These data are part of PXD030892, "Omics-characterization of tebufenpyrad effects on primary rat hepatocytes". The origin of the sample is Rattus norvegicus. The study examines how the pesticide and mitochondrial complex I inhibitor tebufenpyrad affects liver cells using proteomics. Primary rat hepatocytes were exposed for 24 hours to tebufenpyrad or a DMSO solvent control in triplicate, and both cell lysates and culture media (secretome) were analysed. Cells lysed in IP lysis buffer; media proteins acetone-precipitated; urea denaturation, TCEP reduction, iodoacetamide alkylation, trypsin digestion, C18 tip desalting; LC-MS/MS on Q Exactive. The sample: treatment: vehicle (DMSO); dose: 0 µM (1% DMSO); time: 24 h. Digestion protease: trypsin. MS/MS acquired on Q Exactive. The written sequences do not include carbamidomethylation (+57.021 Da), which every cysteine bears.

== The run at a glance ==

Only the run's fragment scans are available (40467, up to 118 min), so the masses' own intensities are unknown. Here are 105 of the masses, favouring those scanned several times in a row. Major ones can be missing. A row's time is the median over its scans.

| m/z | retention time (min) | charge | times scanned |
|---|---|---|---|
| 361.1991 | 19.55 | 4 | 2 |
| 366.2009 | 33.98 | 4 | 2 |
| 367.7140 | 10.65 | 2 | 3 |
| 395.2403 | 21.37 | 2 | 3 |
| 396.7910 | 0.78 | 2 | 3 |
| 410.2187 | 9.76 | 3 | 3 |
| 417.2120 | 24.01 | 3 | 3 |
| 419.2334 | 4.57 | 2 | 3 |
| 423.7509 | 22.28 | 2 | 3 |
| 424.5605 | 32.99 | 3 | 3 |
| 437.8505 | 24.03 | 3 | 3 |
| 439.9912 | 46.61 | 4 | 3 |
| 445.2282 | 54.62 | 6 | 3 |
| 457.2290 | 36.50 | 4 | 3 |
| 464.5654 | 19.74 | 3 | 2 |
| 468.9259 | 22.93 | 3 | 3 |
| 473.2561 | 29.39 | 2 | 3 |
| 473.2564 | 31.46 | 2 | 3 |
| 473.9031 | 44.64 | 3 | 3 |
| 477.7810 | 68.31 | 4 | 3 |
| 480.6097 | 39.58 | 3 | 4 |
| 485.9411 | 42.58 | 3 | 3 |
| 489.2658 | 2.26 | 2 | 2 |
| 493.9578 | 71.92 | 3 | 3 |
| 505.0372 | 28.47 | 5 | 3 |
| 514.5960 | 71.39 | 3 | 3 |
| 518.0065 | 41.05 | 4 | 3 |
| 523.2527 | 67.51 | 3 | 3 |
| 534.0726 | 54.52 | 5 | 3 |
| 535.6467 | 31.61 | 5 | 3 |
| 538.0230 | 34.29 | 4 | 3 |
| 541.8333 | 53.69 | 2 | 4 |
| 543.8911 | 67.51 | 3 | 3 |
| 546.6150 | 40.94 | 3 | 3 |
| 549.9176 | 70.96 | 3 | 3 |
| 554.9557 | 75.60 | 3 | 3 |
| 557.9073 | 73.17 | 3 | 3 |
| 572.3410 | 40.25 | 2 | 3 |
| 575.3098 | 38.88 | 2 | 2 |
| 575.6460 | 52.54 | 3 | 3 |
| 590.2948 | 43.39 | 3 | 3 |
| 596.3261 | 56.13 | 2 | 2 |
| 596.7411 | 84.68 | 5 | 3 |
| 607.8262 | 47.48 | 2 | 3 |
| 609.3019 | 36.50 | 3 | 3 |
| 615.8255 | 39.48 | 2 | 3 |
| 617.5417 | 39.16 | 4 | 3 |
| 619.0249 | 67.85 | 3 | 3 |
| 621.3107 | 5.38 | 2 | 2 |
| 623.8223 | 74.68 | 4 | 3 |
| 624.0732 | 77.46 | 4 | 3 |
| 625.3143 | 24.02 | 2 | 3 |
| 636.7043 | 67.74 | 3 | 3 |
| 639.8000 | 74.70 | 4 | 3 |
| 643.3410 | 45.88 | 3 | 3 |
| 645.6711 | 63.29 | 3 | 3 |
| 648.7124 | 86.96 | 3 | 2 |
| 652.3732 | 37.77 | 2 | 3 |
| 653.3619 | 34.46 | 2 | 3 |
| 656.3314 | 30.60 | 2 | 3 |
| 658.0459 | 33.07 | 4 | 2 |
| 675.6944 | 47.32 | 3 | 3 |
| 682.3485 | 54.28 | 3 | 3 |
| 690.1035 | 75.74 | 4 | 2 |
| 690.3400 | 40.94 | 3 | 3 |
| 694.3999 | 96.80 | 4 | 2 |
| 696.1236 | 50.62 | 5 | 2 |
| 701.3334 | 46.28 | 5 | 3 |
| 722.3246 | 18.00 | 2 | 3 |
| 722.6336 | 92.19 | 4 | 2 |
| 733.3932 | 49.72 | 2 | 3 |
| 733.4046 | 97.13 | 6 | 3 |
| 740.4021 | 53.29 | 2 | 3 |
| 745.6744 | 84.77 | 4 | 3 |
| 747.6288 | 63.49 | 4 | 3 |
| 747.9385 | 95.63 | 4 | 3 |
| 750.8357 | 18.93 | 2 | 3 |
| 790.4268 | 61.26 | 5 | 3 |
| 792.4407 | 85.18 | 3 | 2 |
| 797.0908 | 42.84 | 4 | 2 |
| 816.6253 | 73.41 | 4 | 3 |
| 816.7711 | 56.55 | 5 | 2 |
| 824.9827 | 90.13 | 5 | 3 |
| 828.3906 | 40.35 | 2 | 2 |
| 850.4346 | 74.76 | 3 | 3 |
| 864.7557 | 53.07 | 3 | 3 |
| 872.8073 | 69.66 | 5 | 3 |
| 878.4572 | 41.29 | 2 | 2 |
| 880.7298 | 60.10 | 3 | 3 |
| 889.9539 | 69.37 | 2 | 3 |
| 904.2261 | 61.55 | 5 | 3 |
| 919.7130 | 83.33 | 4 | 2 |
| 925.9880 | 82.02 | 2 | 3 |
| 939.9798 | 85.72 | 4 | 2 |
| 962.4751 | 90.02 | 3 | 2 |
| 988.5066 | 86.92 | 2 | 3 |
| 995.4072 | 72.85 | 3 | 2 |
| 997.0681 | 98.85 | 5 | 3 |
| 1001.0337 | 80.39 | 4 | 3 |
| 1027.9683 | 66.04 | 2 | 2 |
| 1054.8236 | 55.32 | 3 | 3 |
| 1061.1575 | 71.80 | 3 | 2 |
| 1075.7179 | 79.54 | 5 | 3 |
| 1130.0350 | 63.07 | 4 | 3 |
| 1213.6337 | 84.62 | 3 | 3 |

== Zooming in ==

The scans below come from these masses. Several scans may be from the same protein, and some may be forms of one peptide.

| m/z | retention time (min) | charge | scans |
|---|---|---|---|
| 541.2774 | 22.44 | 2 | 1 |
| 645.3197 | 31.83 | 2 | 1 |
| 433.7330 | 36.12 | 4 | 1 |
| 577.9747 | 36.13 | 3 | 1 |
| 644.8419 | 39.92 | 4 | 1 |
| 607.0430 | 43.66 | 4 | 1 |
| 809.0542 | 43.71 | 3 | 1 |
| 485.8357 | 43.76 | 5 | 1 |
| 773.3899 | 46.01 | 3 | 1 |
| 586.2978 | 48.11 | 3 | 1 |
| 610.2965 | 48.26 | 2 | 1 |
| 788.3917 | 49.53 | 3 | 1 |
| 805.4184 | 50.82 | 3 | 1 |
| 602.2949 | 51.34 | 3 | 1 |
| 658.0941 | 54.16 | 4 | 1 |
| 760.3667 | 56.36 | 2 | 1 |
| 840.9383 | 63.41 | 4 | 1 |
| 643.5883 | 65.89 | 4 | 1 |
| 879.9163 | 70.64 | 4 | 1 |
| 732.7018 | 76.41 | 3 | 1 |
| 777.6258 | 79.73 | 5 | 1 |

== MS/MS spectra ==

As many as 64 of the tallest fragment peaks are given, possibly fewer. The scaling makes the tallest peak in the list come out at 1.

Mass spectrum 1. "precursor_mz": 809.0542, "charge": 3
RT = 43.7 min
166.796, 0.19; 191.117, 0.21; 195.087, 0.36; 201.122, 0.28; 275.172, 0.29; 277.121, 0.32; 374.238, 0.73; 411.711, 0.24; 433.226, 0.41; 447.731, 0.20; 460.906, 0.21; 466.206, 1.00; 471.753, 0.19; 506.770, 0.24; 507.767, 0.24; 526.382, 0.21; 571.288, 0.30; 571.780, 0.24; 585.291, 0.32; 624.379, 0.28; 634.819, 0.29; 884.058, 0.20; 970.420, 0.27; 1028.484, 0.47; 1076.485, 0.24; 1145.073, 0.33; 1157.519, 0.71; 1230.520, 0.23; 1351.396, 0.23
Top candidate: HGDGVKDIAFEVEDCEHIVQK (0.90)
Fragment annotation:
| m/z | ion |
|---|---|
| 195.087 | b2 |
| 275.172 | y2 |
| 277.121 | int(FE) |
| 374.238 | y3 |
| 411.711 | b8 2+ |
| 466.206 | b5 |
| 585.291 | b11 2+ |
| 624.379 | y5 |
| 634.819 | b12 2+ |
| 1028.484 | y8 |
| 1157.519 | y9 |

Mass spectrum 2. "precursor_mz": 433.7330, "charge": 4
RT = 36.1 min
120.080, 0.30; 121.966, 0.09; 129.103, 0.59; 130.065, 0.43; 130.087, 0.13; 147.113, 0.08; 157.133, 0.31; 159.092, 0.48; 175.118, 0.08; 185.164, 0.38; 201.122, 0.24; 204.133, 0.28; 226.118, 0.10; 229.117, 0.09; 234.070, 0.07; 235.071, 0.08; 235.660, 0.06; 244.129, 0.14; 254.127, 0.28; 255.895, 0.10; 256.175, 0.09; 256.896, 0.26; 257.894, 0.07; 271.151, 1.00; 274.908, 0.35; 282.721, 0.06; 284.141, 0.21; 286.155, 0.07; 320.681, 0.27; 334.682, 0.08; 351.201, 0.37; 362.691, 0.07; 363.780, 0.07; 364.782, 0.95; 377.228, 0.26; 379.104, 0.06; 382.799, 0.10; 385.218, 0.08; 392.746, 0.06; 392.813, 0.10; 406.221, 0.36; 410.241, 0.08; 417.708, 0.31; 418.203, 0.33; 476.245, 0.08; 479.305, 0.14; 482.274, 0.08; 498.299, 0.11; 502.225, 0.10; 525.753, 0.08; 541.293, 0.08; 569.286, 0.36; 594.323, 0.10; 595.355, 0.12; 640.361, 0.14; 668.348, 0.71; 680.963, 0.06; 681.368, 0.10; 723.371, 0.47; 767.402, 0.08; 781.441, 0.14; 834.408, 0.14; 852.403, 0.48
Top candidate: IVREPWVEEDKFGK (0.99)
Fragment annotation:
| m/z | ion |
|---|---|
| 120.080 | imm. F |
| 129.103 | y1-H2O |
| 130.087 | y1-NH3 |
| 147.113 | y1 |
| 159.092 | imm. W |
| 185.164 | a2 |
| 204.133 | y2 |
| 351.201 | y3 |
| 385.218 | int(VRE) |
| 417.708 | y7-H2O 2+ |
| 418.203 | y7-NH3 2+ |
| 476.245 | y8 2+ |
| 479.305 | y4 |
| 482.274 | int(VREP) |
| 498.299 | b4 |
| 569.286 | y9 2+ |
| 594.323 | y5 |
| 595.355 | b5 |
| 723.371 | y6 |
| 781.441 | b6 |
| 834.408 | y7-H2O |
| 852.403 | y7 |

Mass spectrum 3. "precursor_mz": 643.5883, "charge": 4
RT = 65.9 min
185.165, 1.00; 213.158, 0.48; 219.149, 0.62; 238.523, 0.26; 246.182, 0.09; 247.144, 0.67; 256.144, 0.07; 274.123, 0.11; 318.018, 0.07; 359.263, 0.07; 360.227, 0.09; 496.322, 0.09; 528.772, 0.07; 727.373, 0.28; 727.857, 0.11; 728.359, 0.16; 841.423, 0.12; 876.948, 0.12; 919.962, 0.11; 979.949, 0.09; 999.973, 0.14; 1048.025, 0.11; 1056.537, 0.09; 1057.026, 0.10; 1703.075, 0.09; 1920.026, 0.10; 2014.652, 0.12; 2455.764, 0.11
Top candidate: IVFVLCSALNPWNKEMGDHLVK picked at isotope +1 (0.90)
Fragment annotation:
| m/z | ion |
|---|---|
| 185.165 | a2 |
| 213.158 | b2 |
| 219.149 | int(VF-CO) |
| 246.182 | y2 |
| 247.144 | int(VF) |
| 274.123 | int(LC) |
| 359.263 | y3 |
| 360.227 | b3 |
| 496.322 | y4 |
| 528.772 | y9 2+ |
| 727.373 | y12 2+ |
| 919.962 | y16 2+ |
| 999.973 | y17 2+ |
| 1056.537 | y9 |

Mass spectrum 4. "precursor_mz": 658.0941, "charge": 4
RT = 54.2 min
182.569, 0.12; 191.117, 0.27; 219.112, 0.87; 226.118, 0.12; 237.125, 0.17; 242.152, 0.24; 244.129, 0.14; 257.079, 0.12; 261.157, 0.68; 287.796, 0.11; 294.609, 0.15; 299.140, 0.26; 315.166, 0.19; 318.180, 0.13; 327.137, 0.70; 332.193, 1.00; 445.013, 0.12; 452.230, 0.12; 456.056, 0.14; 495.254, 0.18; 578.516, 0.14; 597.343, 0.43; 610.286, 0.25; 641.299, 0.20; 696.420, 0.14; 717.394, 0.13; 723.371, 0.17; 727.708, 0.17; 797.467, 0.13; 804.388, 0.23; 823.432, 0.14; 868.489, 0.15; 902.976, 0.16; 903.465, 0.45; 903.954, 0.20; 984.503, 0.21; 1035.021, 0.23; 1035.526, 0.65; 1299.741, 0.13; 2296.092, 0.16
Top candidate: FAVLQTYGDTTHTLVEKINYTGR picked at isotope +2 (0.90)
Fragment annotation:
| m/z | ion |
|---|---|
| 191.117 | a2 |
| 219.112 | b2 |
| 318.180 | b3 |
| 610.286 | y5 |
| 723.371 | y6 |
| 823.432 | b7 |
| 902.976 | y16 2+ |
| 984.503 | y17 2+ |
| 1035.021 | y18 2+ |
| 1035.526 | y18 2+ isotope |

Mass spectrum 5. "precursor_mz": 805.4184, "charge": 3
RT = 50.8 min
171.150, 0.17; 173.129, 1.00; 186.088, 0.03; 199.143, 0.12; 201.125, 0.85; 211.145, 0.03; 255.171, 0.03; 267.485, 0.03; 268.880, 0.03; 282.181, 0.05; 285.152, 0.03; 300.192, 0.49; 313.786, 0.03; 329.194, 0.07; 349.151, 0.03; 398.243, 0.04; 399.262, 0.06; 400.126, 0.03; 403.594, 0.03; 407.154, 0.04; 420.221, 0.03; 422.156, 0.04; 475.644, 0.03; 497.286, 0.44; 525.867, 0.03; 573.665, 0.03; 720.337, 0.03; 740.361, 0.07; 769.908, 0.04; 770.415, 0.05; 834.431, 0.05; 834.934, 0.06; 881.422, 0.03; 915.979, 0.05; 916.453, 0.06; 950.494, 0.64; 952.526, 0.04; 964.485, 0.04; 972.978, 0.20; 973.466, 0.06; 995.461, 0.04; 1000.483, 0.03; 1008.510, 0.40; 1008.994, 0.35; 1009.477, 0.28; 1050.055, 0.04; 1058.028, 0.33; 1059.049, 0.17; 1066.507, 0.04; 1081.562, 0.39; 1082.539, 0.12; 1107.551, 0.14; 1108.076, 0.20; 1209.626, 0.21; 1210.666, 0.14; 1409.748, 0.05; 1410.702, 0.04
Top candidate: SIVVANYEESIKMPINEPAPGR (0.99)
Fragment annotation:
| m/z | ion |
|---|---|
| 171.150 | int(VV-CO) |
| 173.129 | a2 |
| 186.088 | int(AN) |
| 199.143 | int(VV) |
| 201.125 | b2 |
| 211.145 | int(PI) |
| 282.181 | b3-H2O |
| 300.192 | b3 |
| 329.194 | y3 |
| 349.151 | int(ANY) |
| 399.262 | b4 |
| 407.154 | int(NYE) |
| 422.156 | int(YEE) |
| 497.286 | y5 |
| 740.361 | y7 |
| 769.908 | y14 2+ |
| 770.415 | y14 2+ isotope |
| 834.431 | y15 2+ |
| 834.934 | y15 2+ isotope |
| 950.494 | y9 |
| 972.978 | y17 2+ |
| 1008.510 | y18 2+ |
| 1058.028 | y19 2+ |
| 1081.562 | y10 |
| 1107.551 | y20 2+ |
| 1209.626 | y11 |
| 1409.748 | y13 |

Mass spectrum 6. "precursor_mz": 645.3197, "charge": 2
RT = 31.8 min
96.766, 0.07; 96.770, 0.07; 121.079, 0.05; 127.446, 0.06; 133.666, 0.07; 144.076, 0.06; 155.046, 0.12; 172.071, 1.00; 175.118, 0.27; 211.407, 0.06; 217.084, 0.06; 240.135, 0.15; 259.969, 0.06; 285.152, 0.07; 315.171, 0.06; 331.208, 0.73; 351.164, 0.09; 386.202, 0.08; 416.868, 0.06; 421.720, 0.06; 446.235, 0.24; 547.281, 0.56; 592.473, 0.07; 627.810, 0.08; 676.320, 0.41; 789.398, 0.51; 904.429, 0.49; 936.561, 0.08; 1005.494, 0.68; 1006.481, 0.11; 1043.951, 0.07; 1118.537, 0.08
Top candidate: GNLTDLETN[Deamidated]GVR (0.99)
Fragment annotation:
| m/z | ion |
|---|---|
| 144.076 | a2 |
| 155.046 | b2-NH3 |
| 172.071 | b2 |
| 175.118 | y1 |
| 285.152 | b3 |
| 331.208 | y3 |
| 386.202 | b4 |
| 446.235 | y4 |
| 547.281 | y5 |
| 676.320 | y6 |
| 789.398 | y7 |
| 904.429 | y8 |

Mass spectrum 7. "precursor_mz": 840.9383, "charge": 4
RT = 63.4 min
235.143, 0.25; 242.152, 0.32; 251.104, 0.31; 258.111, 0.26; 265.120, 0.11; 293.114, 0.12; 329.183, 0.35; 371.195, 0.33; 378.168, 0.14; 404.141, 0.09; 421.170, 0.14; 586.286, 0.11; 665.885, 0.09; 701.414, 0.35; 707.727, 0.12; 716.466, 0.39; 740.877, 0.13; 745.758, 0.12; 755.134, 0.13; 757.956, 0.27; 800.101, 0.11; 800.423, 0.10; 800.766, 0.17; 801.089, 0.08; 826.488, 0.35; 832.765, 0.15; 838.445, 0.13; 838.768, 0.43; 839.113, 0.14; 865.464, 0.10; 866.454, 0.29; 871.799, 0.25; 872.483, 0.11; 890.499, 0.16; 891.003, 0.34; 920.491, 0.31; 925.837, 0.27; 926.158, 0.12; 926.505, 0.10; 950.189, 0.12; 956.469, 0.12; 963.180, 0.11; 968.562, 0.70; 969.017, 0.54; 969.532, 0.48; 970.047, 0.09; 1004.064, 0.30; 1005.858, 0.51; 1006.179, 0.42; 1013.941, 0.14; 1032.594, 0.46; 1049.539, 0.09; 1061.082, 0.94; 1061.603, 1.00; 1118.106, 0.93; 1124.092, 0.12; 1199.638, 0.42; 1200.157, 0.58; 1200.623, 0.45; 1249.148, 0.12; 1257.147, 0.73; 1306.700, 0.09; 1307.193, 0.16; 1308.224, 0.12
Top candidate: SQIQEYVDYNGGAGVQHIALRTEDIITTIR (0.99)
Fragment annotation:
| m/z | ion |
|---|---|
| 242.152 | int(QI) |
| 258.111 | int(QE) |
| 265.120 | int(EY-CO) |
| 293.114 | int(EY) |
| 329.183 | b3 |
| 371.195 | int(IQE) |
| 378.168 | int(YVD) |
| 421.170 | int(QEY) |
| 586.286 | b5 |
| 665.885 | y11 2+ |
| 701.414 | y12 2+ |
| 707.727 | y20 3+ |
| 716.466 | y6 |
| 745.758 | y21 3+ |
| 757.956 | y13 2+ |
| 800.101 | y22 3+ |
| 826.488 | y14 2+ |
| 838.445 | y23 3+ |
| 890.499 | y15 2+ |
| 925.837 | y25 3+ |
| 968.562 | y17 2+ |
| 1004.064 | y18 2+ |
| 1032.594 | y19 2+ |
| 1061.082 | y20 2+ |
| 1061.603 | y9 |
| 1118.106 | y21 2+ |
| 1199.638 | y22 2+ |
| 1257.147 | y23 2+ |
| 1306.700 | y24 2+ |
| 1307.193 | y24 2+ isotope |

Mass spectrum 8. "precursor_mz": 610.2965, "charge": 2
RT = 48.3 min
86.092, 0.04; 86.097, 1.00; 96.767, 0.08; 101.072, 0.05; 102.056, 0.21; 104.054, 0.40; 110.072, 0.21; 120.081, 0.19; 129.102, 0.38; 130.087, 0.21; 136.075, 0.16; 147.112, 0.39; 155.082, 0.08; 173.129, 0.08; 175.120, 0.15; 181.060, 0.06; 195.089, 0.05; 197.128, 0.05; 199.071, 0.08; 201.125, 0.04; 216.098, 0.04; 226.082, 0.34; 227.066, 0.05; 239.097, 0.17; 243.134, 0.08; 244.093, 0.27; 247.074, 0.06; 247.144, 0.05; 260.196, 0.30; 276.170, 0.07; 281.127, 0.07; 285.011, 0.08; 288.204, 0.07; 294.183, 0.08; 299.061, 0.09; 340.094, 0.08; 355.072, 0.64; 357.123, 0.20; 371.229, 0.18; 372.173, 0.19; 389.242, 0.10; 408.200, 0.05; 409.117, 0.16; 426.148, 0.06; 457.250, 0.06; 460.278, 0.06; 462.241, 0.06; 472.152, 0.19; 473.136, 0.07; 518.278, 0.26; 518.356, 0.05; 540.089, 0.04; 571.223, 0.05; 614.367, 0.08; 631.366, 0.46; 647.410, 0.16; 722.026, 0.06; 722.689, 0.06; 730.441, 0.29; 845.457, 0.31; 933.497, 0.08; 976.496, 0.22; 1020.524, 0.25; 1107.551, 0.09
Top candidate: ENMDVLEELK (0.99)
Fragment annotation:
| m/z | ion |
|---|---|
| 86.097 | imm. L/I |
| 102.056 | a1 |
| 104.054 | imm. M |
| 129.102 | y1-H2O |
| 130.087 | y1-NH3 |
| 147.112 | y1 |
| 216.098 | a2 |
| 226.082 | b2-H2O |
| 227.066 | b2-NH3 |
| 243.134 | int(LE) |
| 244.093 | b2 |
| 247.074 | int(MD) |
| 260.196 | y2 |
| 357.123 | b3-H2O |
| 371.229 | y3-H2O |
| 372.173 | int(LEE) |
| 389.242 | y3 |
| 472.152 | b4-H2O |
| 473.136 | b4-NH3 |
| 518.278 | y4 |
| 571.223 | b5-H2O |
| 631.366 | y5 |
| 730.441 | y6 |
| 845.457 | y7 |
| 976.496 | y8 |

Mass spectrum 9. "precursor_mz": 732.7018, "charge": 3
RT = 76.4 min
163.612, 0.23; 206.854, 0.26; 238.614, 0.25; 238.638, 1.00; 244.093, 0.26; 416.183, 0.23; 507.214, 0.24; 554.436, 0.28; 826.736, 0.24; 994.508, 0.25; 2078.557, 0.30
Top candidate: ENMDVLEELKILVDYDEK picked at isotope +1 (0.60)
Fragment annotation:
| m/z | ion |
|---|---|
| 244.093 | b2 |
| 994.508 | y8 |

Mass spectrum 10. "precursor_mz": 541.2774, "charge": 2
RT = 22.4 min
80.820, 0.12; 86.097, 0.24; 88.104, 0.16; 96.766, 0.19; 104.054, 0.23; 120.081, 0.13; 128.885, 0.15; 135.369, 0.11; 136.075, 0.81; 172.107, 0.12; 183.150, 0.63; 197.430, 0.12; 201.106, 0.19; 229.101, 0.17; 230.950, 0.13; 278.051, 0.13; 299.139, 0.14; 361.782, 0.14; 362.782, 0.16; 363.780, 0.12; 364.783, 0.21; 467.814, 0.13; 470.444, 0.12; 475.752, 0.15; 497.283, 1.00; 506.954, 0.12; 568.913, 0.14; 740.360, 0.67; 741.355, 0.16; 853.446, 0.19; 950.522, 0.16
Top candidate: MPINEPAPGR (0.90)
Fragment annotation:
| m/z | ion |
|---|---|
| 86.097 | imm. L/I |
| 104.054 | imm. M |
| 201.106 | a2 |
| 229.101 | b2 |
| 475.752 | y9 2+ |
| 497.283 | y5 |
| 740.360 | y7 |
| 853.446 | y8 |
| 950.522 | y9 |

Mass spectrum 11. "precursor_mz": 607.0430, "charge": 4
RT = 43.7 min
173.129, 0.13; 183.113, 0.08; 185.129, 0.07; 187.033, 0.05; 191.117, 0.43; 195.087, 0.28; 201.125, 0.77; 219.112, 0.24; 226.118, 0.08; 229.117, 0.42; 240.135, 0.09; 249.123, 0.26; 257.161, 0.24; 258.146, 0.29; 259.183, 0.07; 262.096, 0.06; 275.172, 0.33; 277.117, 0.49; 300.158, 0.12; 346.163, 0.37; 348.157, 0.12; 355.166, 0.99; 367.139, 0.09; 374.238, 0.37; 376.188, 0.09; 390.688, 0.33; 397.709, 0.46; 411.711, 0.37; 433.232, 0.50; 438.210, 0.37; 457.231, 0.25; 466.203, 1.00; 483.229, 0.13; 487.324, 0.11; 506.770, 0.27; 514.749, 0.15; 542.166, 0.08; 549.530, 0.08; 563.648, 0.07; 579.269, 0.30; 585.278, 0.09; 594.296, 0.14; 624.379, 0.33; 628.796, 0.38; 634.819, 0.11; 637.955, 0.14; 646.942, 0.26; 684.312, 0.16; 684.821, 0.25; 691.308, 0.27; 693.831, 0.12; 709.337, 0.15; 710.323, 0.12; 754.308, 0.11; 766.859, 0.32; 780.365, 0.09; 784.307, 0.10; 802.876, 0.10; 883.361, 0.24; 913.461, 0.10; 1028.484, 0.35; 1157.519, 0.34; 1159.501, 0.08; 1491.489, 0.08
Same neutral mass as scan 1, at another charge and at about the same time. Recurring here: scan 1's b8 2+, b11 2+, b12 2+, y2, y3, y5, y8 and y9.
Top candidate: HGDGVKDIAFEVEDCEHIVQK (0.99)
Fragment annotation:
| m/z | ion |
|---|---|
| 185.129 | int(IA) |
| 191.117 | int(AF-CO) |
| 195.087 | b2 |
| 201.125 | int(DI-CO) |
| 219.112 | int(AF) |
| 229.117 | int(DI) |
| 249.123 | int(FE-CO) |
| 257.161 | y2-H2O |
| 258.146 | y2-NH3 |
| 275.172 | y2 |
| 277.117 | int(FE) |
| 300.158 | int(DIA) |
| 346.163 | b7-H2O 2+ |
| 348.157 | int(AFE) |
| 355.166 | b7 2+ |
| 367.139 | b4 |
| 374.238 | y3 |
| 376.188 | int(FEV) |
| 411.711 | b8 2+ |
| 438.210 | a5 |
| 457.231 | y7 2+ |
| 466.203 | b5 |
| 487.324 | y4 |
| 514.749 | y8 2+ |
| 542.166 | int(DCEH) |
| 579.269 | y9 2+ |
| 585.278 | b11 2+ |
| 594.296 | b6 |
| 624.379 | y5 |
| 628.796 | y10 2+ |
| 634.819 | b12 2+ |
| 646.942 | b17 3+ |
| 684.312 | y11-H2O 2+ |
| 684.821 | y11-NH3 2+ |
| 691.308 | b7-H2O |
| 709.337 | b7 |
| 766.859 | y12 2+ |
| 913.461 | y7 |
| 1028.484 | y8 |
| 1157.519 | y9 |

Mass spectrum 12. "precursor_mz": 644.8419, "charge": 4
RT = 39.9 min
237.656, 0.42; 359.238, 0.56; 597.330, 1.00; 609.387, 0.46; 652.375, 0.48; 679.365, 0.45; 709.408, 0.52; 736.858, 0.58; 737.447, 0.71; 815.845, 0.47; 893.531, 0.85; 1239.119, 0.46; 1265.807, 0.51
Top candidate: KKSQIQEYVDYNGGAGVQHIALR picked at isotope +2 (0.40); alternatively KKSQIQEYVDYN[Deamidated]GGAGVQHIALR picked at isotope +1 (0.20)
A deamidated peptide is hard to tell from a heavier isotope of the unmodified one.
Fragment annotation for the first candidate:
| m/z | ion |
|---|---|
| 359.238 | y3 |
| 609.387 | y5 |
| 737.447 | y6 |
| 893.531 | y8 |

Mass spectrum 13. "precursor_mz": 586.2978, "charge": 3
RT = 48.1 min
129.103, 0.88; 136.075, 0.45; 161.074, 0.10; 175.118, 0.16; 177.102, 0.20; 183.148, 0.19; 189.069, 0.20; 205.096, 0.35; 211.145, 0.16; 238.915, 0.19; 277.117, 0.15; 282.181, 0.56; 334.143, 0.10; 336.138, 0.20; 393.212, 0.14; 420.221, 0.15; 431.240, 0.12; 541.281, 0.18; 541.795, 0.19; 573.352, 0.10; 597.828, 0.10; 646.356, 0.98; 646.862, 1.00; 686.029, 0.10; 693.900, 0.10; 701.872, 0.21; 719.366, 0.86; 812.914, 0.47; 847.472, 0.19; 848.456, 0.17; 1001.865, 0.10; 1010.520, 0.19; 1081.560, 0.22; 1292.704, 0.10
Top candidate: MGFEPLAYKGLETGSR picked at isotope +1 (0.99)
Fragment annotation:
| m/z | ion |
|---|---|
| 136.075 | imm. Y |
| 161.074 | a2 |
| 175.118 | y1 |
| 177.102 | int(GF-CO) |
| 183.148 | int(PL-CO) |
| 189.069 | b2 |
| 205.096 | int(GF) |
| 211.145 | int(PL) |
| 277.117 | int(FE) |
| 282.181 | int(PLA) |
| 336.138 | b3 |
| 420.221 | y4 |
| 541.281 | y10 2+ |
| 597.828 | y11 2+ |
| 646.356 | y12 2+ |
| 646.862 | y12 2+ isotope |
| 701.872 | y13-H2O 2+ |
| 719.366 | y7 |
| 812.914 | y15 2+ |
| 847.472 | y8 |
| 1010.520 | y9 |
| 1081.560 | y10 |

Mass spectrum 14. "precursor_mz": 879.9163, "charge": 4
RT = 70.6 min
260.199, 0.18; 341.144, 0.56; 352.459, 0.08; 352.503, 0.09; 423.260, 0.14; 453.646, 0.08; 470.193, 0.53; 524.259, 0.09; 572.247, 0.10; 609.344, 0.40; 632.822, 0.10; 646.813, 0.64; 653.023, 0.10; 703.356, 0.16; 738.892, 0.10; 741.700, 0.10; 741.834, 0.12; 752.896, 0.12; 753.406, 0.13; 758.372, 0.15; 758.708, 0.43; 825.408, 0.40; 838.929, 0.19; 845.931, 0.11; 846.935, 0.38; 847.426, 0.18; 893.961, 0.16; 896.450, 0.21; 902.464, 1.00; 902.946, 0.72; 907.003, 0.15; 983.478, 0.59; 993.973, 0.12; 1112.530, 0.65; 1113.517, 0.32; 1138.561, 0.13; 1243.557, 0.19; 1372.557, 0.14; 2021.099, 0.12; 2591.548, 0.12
Top candidate: LPSCNLEIIDHIVGNQPDQEMESASEWYLK picked at isotope +1 (0.45); alternatively LPSCNLEIIDHIVGN[Deamidated]QPDQEMESASEWYLK (0.35)
A deamidated peptide is hard to tell from a heavier isotope of the unmodified one.
Fragment annotation for the first candidate:
| m/z | ion |
|---|---|
| 260.199 | y2 |
| 341.144 | int(QPD) |
| 423.260 | y3 |
| 572.247 | b5 |
| 609.344 | y4 |
| 646.813 | b11 2+ |
| 703.356 | b12 2+ |
| 741.834 | y12-H2O 2+ |
| 752.896 | b13 2+ |
| 825.408 | y6 |
| 896.450 | y7 |
| 902.464 | b16 2+ |
| 983.478 | y8 |
| 1112.530 | y9 |
| 1138.561 | b10-NH3 |
| 1243.557 | y10 |

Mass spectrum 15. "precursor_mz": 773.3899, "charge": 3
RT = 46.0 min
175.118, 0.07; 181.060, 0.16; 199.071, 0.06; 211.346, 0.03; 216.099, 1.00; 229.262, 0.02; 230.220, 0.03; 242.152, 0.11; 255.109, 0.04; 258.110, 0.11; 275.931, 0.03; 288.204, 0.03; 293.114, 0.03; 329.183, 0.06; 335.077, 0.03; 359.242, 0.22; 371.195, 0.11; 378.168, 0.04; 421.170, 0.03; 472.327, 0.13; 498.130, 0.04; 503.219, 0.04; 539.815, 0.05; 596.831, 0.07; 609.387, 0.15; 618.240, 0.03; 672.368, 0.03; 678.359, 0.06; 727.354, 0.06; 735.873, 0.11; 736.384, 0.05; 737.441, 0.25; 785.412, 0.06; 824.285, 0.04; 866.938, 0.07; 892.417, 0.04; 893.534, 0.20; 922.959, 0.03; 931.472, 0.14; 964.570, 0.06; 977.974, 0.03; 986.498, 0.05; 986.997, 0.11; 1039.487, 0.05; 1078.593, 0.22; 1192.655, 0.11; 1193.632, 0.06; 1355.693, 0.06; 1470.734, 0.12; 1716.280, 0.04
Against scan 7, the neutral mass is about 1042.58 Da lighter. Recurring here: scan 7's b3. Moved by the same mass, divided by the ion's charge: scan 7's y21 2+ to 596.831 (y12 2+ here), y22 2+ to 678.359 (y13 2+ here), y23 2+ to 735.873 (y14 2+ here), y24 2+ to 785.412 (y15 2+ here).
Top candidate: SQIQEYVDYNGGAGVQHIALR (0.99)
Fragment annotation:
| m/z | ion |
|---|---|
| 175.118 | y1 |
| 199.071 | b2-NH3 |
| 216.099 | b2 |
| 242.152 | int(QI) |
| 258.110 | int(QE) |
| 288.204 | y2 |
| 293.114 | int(EY) |
| 329.183 | b3 |
| 359.242 | y3 |
| 371.195 | int(IQE) |
| 378.168 | int(YVD) |
| 421.170 | int(QEY) |
| 472.327 | y4 |
| 539.815 | y11 2+ |
| 596.831 | y12 2+ |
| 609.387 | y5 |
| 678.359 | y13 2+ |
| 727.354 | y14-NH3 2+ |
| 735.873 | y14 2+ |
| 737.441 | y6 |
| 785.412 | y15 2+ |
| 866.938 | y16 2+ |
| 893.534 | y8 |
| 922.959 | y17-NH3 2+ |
| 931.472 | y17 2+ |
| 964.570 | y9 |
| 986.498 | y18-H2O 2+ |
| 986.997 | y18-NH3 2+ |
| 1078.593 | y11 |
| 1192.655 | y12 |
| 1355.693 | y13 |
| 1470.734 | y14 |

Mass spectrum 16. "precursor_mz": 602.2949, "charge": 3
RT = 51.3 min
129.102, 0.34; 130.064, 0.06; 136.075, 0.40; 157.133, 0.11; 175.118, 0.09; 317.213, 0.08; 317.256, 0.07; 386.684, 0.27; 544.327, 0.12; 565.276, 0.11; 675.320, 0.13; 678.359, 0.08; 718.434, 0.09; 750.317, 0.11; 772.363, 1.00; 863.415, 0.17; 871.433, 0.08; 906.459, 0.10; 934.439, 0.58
Top candidate: ERGMEFLAVPSSYYR (0.90)
Fragment annotation:
| m/z | ion |
|---|---|
| 136.075 | imm. Y |
| 175.118 | y1 |
| 386.684 | y6 2+ |
| 675.320 | y5 |
| 750.317 | b6 |
| 772.363 | y6 |
| 863.415 | b7 |
| 871.433 | y7 |
| 934.439 | b8 |

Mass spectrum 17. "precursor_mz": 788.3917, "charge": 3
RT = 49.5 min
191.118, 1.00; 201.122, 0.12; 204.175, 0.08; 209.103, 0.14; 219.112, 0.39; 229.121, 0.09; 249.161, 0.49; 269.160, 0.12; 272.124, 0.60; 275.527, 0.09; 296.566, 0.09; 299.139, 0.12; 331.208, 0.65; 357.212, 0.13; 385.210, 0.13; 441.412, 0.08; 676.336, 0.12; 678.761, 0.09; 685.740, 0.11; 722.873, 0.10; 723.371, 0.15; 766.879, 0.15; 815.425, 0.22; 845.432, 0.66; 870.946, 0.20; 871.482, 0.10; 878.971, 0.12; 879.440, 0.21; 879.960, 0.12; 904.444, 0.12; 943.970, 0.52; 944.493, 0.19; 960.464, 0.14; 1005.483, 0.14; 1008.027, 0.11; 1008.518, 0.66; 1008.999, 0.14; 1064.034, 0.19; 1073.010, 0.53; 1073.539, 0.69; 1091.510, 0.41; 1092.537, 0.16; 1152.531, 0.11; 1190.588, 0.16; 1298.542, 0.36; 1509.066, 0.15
Top candidate: AFEEEQALRGNLTDLETN[Deamidated]GVR (0.90)
Fragment annotation:
| m/z | ion |
|---|---|
| 191.118 | a2 |
| 219.112 | b2 |
| 272.124 | int(N[Deamidated]GV) |
| 331.208 | y3 |
| 676.336 | y6 |
| 723.371 | y13 2+ |
| 815.425 | y15 2+ |
| 870.946 | y16-NH3 2+ |
| 904.444 | y8 |
| 943.970 | y17 2+ |
| 1005.483 | y9 |
| 1008.518 | y18 2+ |
| 1064.034 | y19-H2O 2+ |
| 1073.010 | y19 2+ |

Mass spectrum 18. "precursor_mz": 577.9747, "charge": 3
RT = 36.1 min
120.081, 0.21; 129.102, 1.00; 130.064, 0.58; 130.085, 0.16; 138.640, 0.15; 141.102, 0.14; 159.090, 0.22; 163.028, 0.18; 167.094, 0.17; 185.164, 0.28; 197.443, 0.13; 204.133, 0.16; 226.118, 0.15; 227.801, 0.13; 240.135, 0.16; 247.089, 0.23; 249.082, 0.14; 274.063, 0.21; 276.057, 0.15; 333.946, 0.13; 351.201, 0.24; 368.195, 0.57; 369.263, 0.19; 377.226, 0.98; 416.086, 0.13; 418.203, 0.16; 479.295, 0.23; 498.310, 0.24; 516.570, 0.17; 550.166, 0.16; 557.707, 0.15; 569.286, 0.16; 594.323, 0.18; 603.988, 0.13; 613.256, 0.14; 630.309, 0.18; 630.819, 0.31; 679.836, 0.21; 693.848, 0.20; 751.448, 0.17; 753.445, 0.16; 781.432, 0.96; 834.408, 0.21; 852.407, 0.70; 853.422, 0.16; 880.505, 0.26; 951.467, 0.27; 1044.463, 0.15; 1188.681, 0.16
The same neutral mass as scan 2, at another charge and at about the same time. Recurring here: scan 2's b4, b6, y2, y3, y4, y5, y7 and y9 2+.
Top candidate: IVREPWVEEDKFGK (0.99)
Fragment annotation:
| m/z | ion |
|---|---|
| 120.081 | imm. F |
| 129.102 | y1-H2O |
| 130.085 | y1-NH3 |
| 159.090 | imm. W |
| 185.164 | a2 |
| 204.133 | y2 |
| 351.201 | y3 |
| 369.263 | b3 |
| 479.295 | y4 |
| 498.310 | b4 |
| 569.286 | y9 2+ |
| 594.323 | y5 |
| 781.432 | b6 |
| 834.408 | y7-H2O |
| 852.407 | y7 |
| 880.505 | b7 |
| 951.467 | y8 |

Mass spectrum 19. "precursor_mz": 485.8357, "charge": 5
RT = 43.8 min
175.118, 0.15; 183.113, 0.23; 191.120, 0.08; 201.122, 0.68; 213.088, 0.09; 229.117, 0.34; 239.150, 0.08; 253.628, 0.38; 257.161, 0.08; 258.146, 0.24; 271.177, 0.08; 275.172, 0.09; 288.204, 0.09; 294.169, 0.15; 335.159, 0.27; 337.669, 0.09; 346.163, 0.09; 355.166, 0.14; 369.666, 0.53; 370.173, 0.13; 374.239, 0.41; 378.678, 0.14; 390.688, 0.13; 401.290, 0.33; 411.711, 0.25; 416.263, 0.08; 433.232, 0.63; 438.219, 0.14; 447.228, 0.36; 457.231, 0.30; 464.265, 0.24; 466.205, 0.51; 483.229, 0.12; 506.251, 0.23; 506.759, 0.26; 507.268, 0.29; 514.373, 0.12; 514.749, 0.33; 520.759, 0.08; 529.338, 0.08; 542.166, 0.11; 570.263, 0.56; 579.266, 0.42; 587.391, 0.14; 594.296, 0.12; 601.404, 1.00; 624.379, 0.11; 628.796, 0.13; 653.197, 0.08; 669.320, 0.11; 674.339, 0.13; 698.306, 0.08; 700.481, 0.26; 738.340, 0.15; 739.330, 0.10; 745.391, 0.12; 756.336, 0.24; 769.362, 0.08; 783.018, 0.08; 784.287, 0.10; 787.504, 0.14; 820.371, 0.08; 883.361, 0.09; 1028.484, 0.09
Same neutral mass as scan 11, in a different charge state and at about the same time. The peaks in common include scan 11's y2, y3, y5, y7 2+, y8, y8 2+, y9 2+ and y10 2+.
Top candidate: HGDGVKDIAFEVEDCEHIVQK (0.99)
Fragment annotation:
| m/z | ion |
|---|---|
| 257.161 | y2-H2O |
| 258.146 | y2-NH3 |
| 275.172 | y2 |
| 346.163 | b7-H2O 2+ |
| 355.166 | b7 2+ |
| 374.239 | y3 |
| 411.711 | b8 2+ |
| 438.219 | b9-H2O 2+ |
| 447.228 | b9 2+ |
| 457.231 | y7 2+ |
| 466.205 | b5 |
| 514.749 | y8 2+ |
| 520.759 | b10 2+ |
| 542.166 | int(DCEH) |
| 570.263 | y9-H2O 2+ |
| 579.266 | y9 2+ |
| 594.296 | b6 |
| 624.379 | y5 |
| 628.796 | y10 2+ |
| 1028.484 | y8 |
Another precursor seems to contribute: RHPDYSVSLLLR [z=3] - y1 175.118, y2 288.204, b2 294.169, y3 401.290, y4 514.373, y5 601.404, y7 787.504

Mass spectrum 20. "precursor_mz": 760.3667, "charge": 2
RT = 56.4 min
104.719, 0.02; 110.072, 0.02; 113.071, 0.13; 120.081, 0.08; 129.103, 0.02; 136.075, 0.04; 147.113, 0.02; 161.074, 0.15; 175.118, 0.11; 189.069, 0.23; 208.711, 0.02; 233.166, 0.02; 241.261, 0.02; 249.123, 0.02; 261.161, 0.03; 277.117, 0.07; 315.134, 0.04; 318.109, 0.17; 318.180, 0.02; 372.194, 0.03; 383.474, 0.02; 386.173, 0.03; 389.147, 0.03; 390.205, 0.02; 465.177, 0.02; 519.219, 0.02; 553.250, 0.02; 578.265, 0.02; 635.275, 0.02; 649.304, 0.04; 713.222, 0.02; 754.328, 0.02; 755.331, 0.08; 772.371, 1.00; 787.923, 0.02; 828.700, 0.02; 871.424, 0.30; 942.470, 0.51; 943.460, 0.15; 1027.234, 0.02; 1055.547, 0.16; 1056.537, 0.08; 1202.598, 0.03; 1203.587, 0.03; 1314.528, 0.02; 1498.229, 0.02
Relative to scan 16, the neutral mass is about 285.14 Da lighter. The peaks in common include scan 16's y1, y6 and y7. Moved by the same mass: scan 16's b6 to 465.177 (b4 here), b7 to 578.265 (b5 here), b8 to 649.304 (b6 here).
Top candidate: GMEFLAVPSSYYR (0.99)
Fragment annotation:
| m/z | ion |
|---|---|
| 120.081 | imm. F |
| 136.075 | imm. Y |
| 161.074 | a2 |
| 175.118 | y1 |
| 189.069 | b2 |
| 233.166 | int(FL-CO) |
| 249.123 | int(EF-CO) |
| 261.161 | int(FL) |
| 277.117 | int(EF) |
| 318.109 | b3 |
| 465.177 | b4 |
| 578.265 | b5 |
| 649.304 | b6 |
| 755.331 | y6-NH3 |
| 772.371 | y6 |
| 871.424 | y7 |
| 942.470 | y8 |
| 1055.547 | y9 |
| 1202.598 | y10 |

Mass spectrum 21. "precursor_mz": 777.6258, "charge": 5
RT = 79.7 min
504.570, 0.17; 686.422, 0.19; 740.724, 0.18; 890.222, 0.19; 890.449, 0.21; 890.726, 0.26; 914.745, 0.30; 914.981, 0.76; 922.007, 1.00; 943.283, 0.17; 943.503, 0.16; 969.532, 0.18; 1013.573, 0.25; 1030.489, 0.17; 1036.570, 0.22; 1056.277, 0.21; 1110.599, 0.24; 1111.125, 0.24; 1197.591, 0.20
Top candidate: ILVDYDEKGYLLQIFTKPMQDRPTLFLEVIQR picked at isotope +2 (0.60)
Fragment annotation:
| m/z | ion |
|---|---|
| 686.422 | y11 2+ |
| 922.007 | y15 2+ |
| 969.532 | y24 3+ |
| 1036.570 | y17 2+ |

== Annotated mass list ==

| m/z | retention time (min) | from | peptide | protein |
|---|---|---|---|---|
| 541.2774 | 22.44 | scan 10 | MPINEPAPGR | Hpd |
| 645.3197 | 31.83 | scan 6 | GNLTDLETN[Deamidated]GVR | Hpd |
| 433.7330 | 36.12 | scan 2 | IVREPWVEEDKFGK | Hpd |
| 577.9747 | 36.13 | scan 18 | IVREPWVEEDKFGK | Hpd |
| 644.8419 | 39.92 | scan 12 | KKSQIQEYVDYNGGAGVQHIALR picked at isotope +2 (only a guess) | Hpd, if the peptide is right |
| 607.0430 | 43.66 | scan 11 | HGDGVKDIAFEVEDCEHIVQK | Hpd |
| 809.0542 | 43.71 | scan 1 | HGDGVKDIAFEVEDCEHIVQK | Hpd |
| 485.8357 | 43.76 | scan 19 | HGDGVKDIAFEVEDCEHIVQK | Hpd |
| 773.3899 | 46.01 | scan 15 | SQIQEYVDYNGGAGVQHIALR | Hpd |
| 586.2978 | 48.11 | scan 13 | MGFEPLAYKGLETGSR picked at isotope +1 | Hpd |
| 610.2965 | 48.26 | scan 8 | ENMDVLEELK | Hpd |
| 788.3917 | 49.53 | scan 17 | AFEEEQALRGNLTDLETN[Deamidated]GVR | Hpd |
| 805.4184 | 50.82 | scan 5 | SIVVANYEESIKMPINEPAPGR | Hpd |
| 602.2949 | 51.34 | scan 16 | ERGMEFLAVPSSYYR | Hpd |
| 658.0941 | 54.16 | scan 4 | FAVLQTYGDTTHTLVEKINYTGR picked at isotope +2 | Hpd |
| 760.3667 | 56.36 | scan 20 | GMEFLAVPSSYYR | Hpd |
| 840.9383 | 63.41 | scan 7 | SQIQEYVDYNGGAGVQHIALRTEDIITTIR | Hpd |
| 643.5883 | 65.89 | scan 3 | IVFVLCSALNPWNKEMGDHLVK picked at isotope +1 | Hpd |
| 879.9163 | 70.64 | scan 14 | LPSCNLEIIDHIVGNQPDQEMESASEWYLK picked at isotope +1 (uncertain) | Hpd |
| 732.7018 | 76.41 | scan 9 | ENMDVLEELKILVDYDEK picked at isotope +1 (uncertain) | Hpd, if the peptide is right |
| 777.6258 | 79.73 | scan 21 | ILVDYDEKGYLLQIFTKPMQDRPTLFLEVIQR picked at isotope +2 (uncertain) | Hpd, if the peptide is right |

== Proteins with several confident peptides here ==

- Scans 1, 2, 3, 4, 5, 6, 7, 8, 10, 11, 13, 14, 15, 16, 17, 18, 19 and 20: 15 peptides of 4-hydroxyphenylpyruvate dioxygenase (Hpd, P32755). These scans cover residues 40-55, 67-109, 117-130, 133-155, 173-202, 226-247, 250-279, 283-297, 312-321 and 370-390 of its 393 residues. Scans 9, 12 and 21 may belong here too.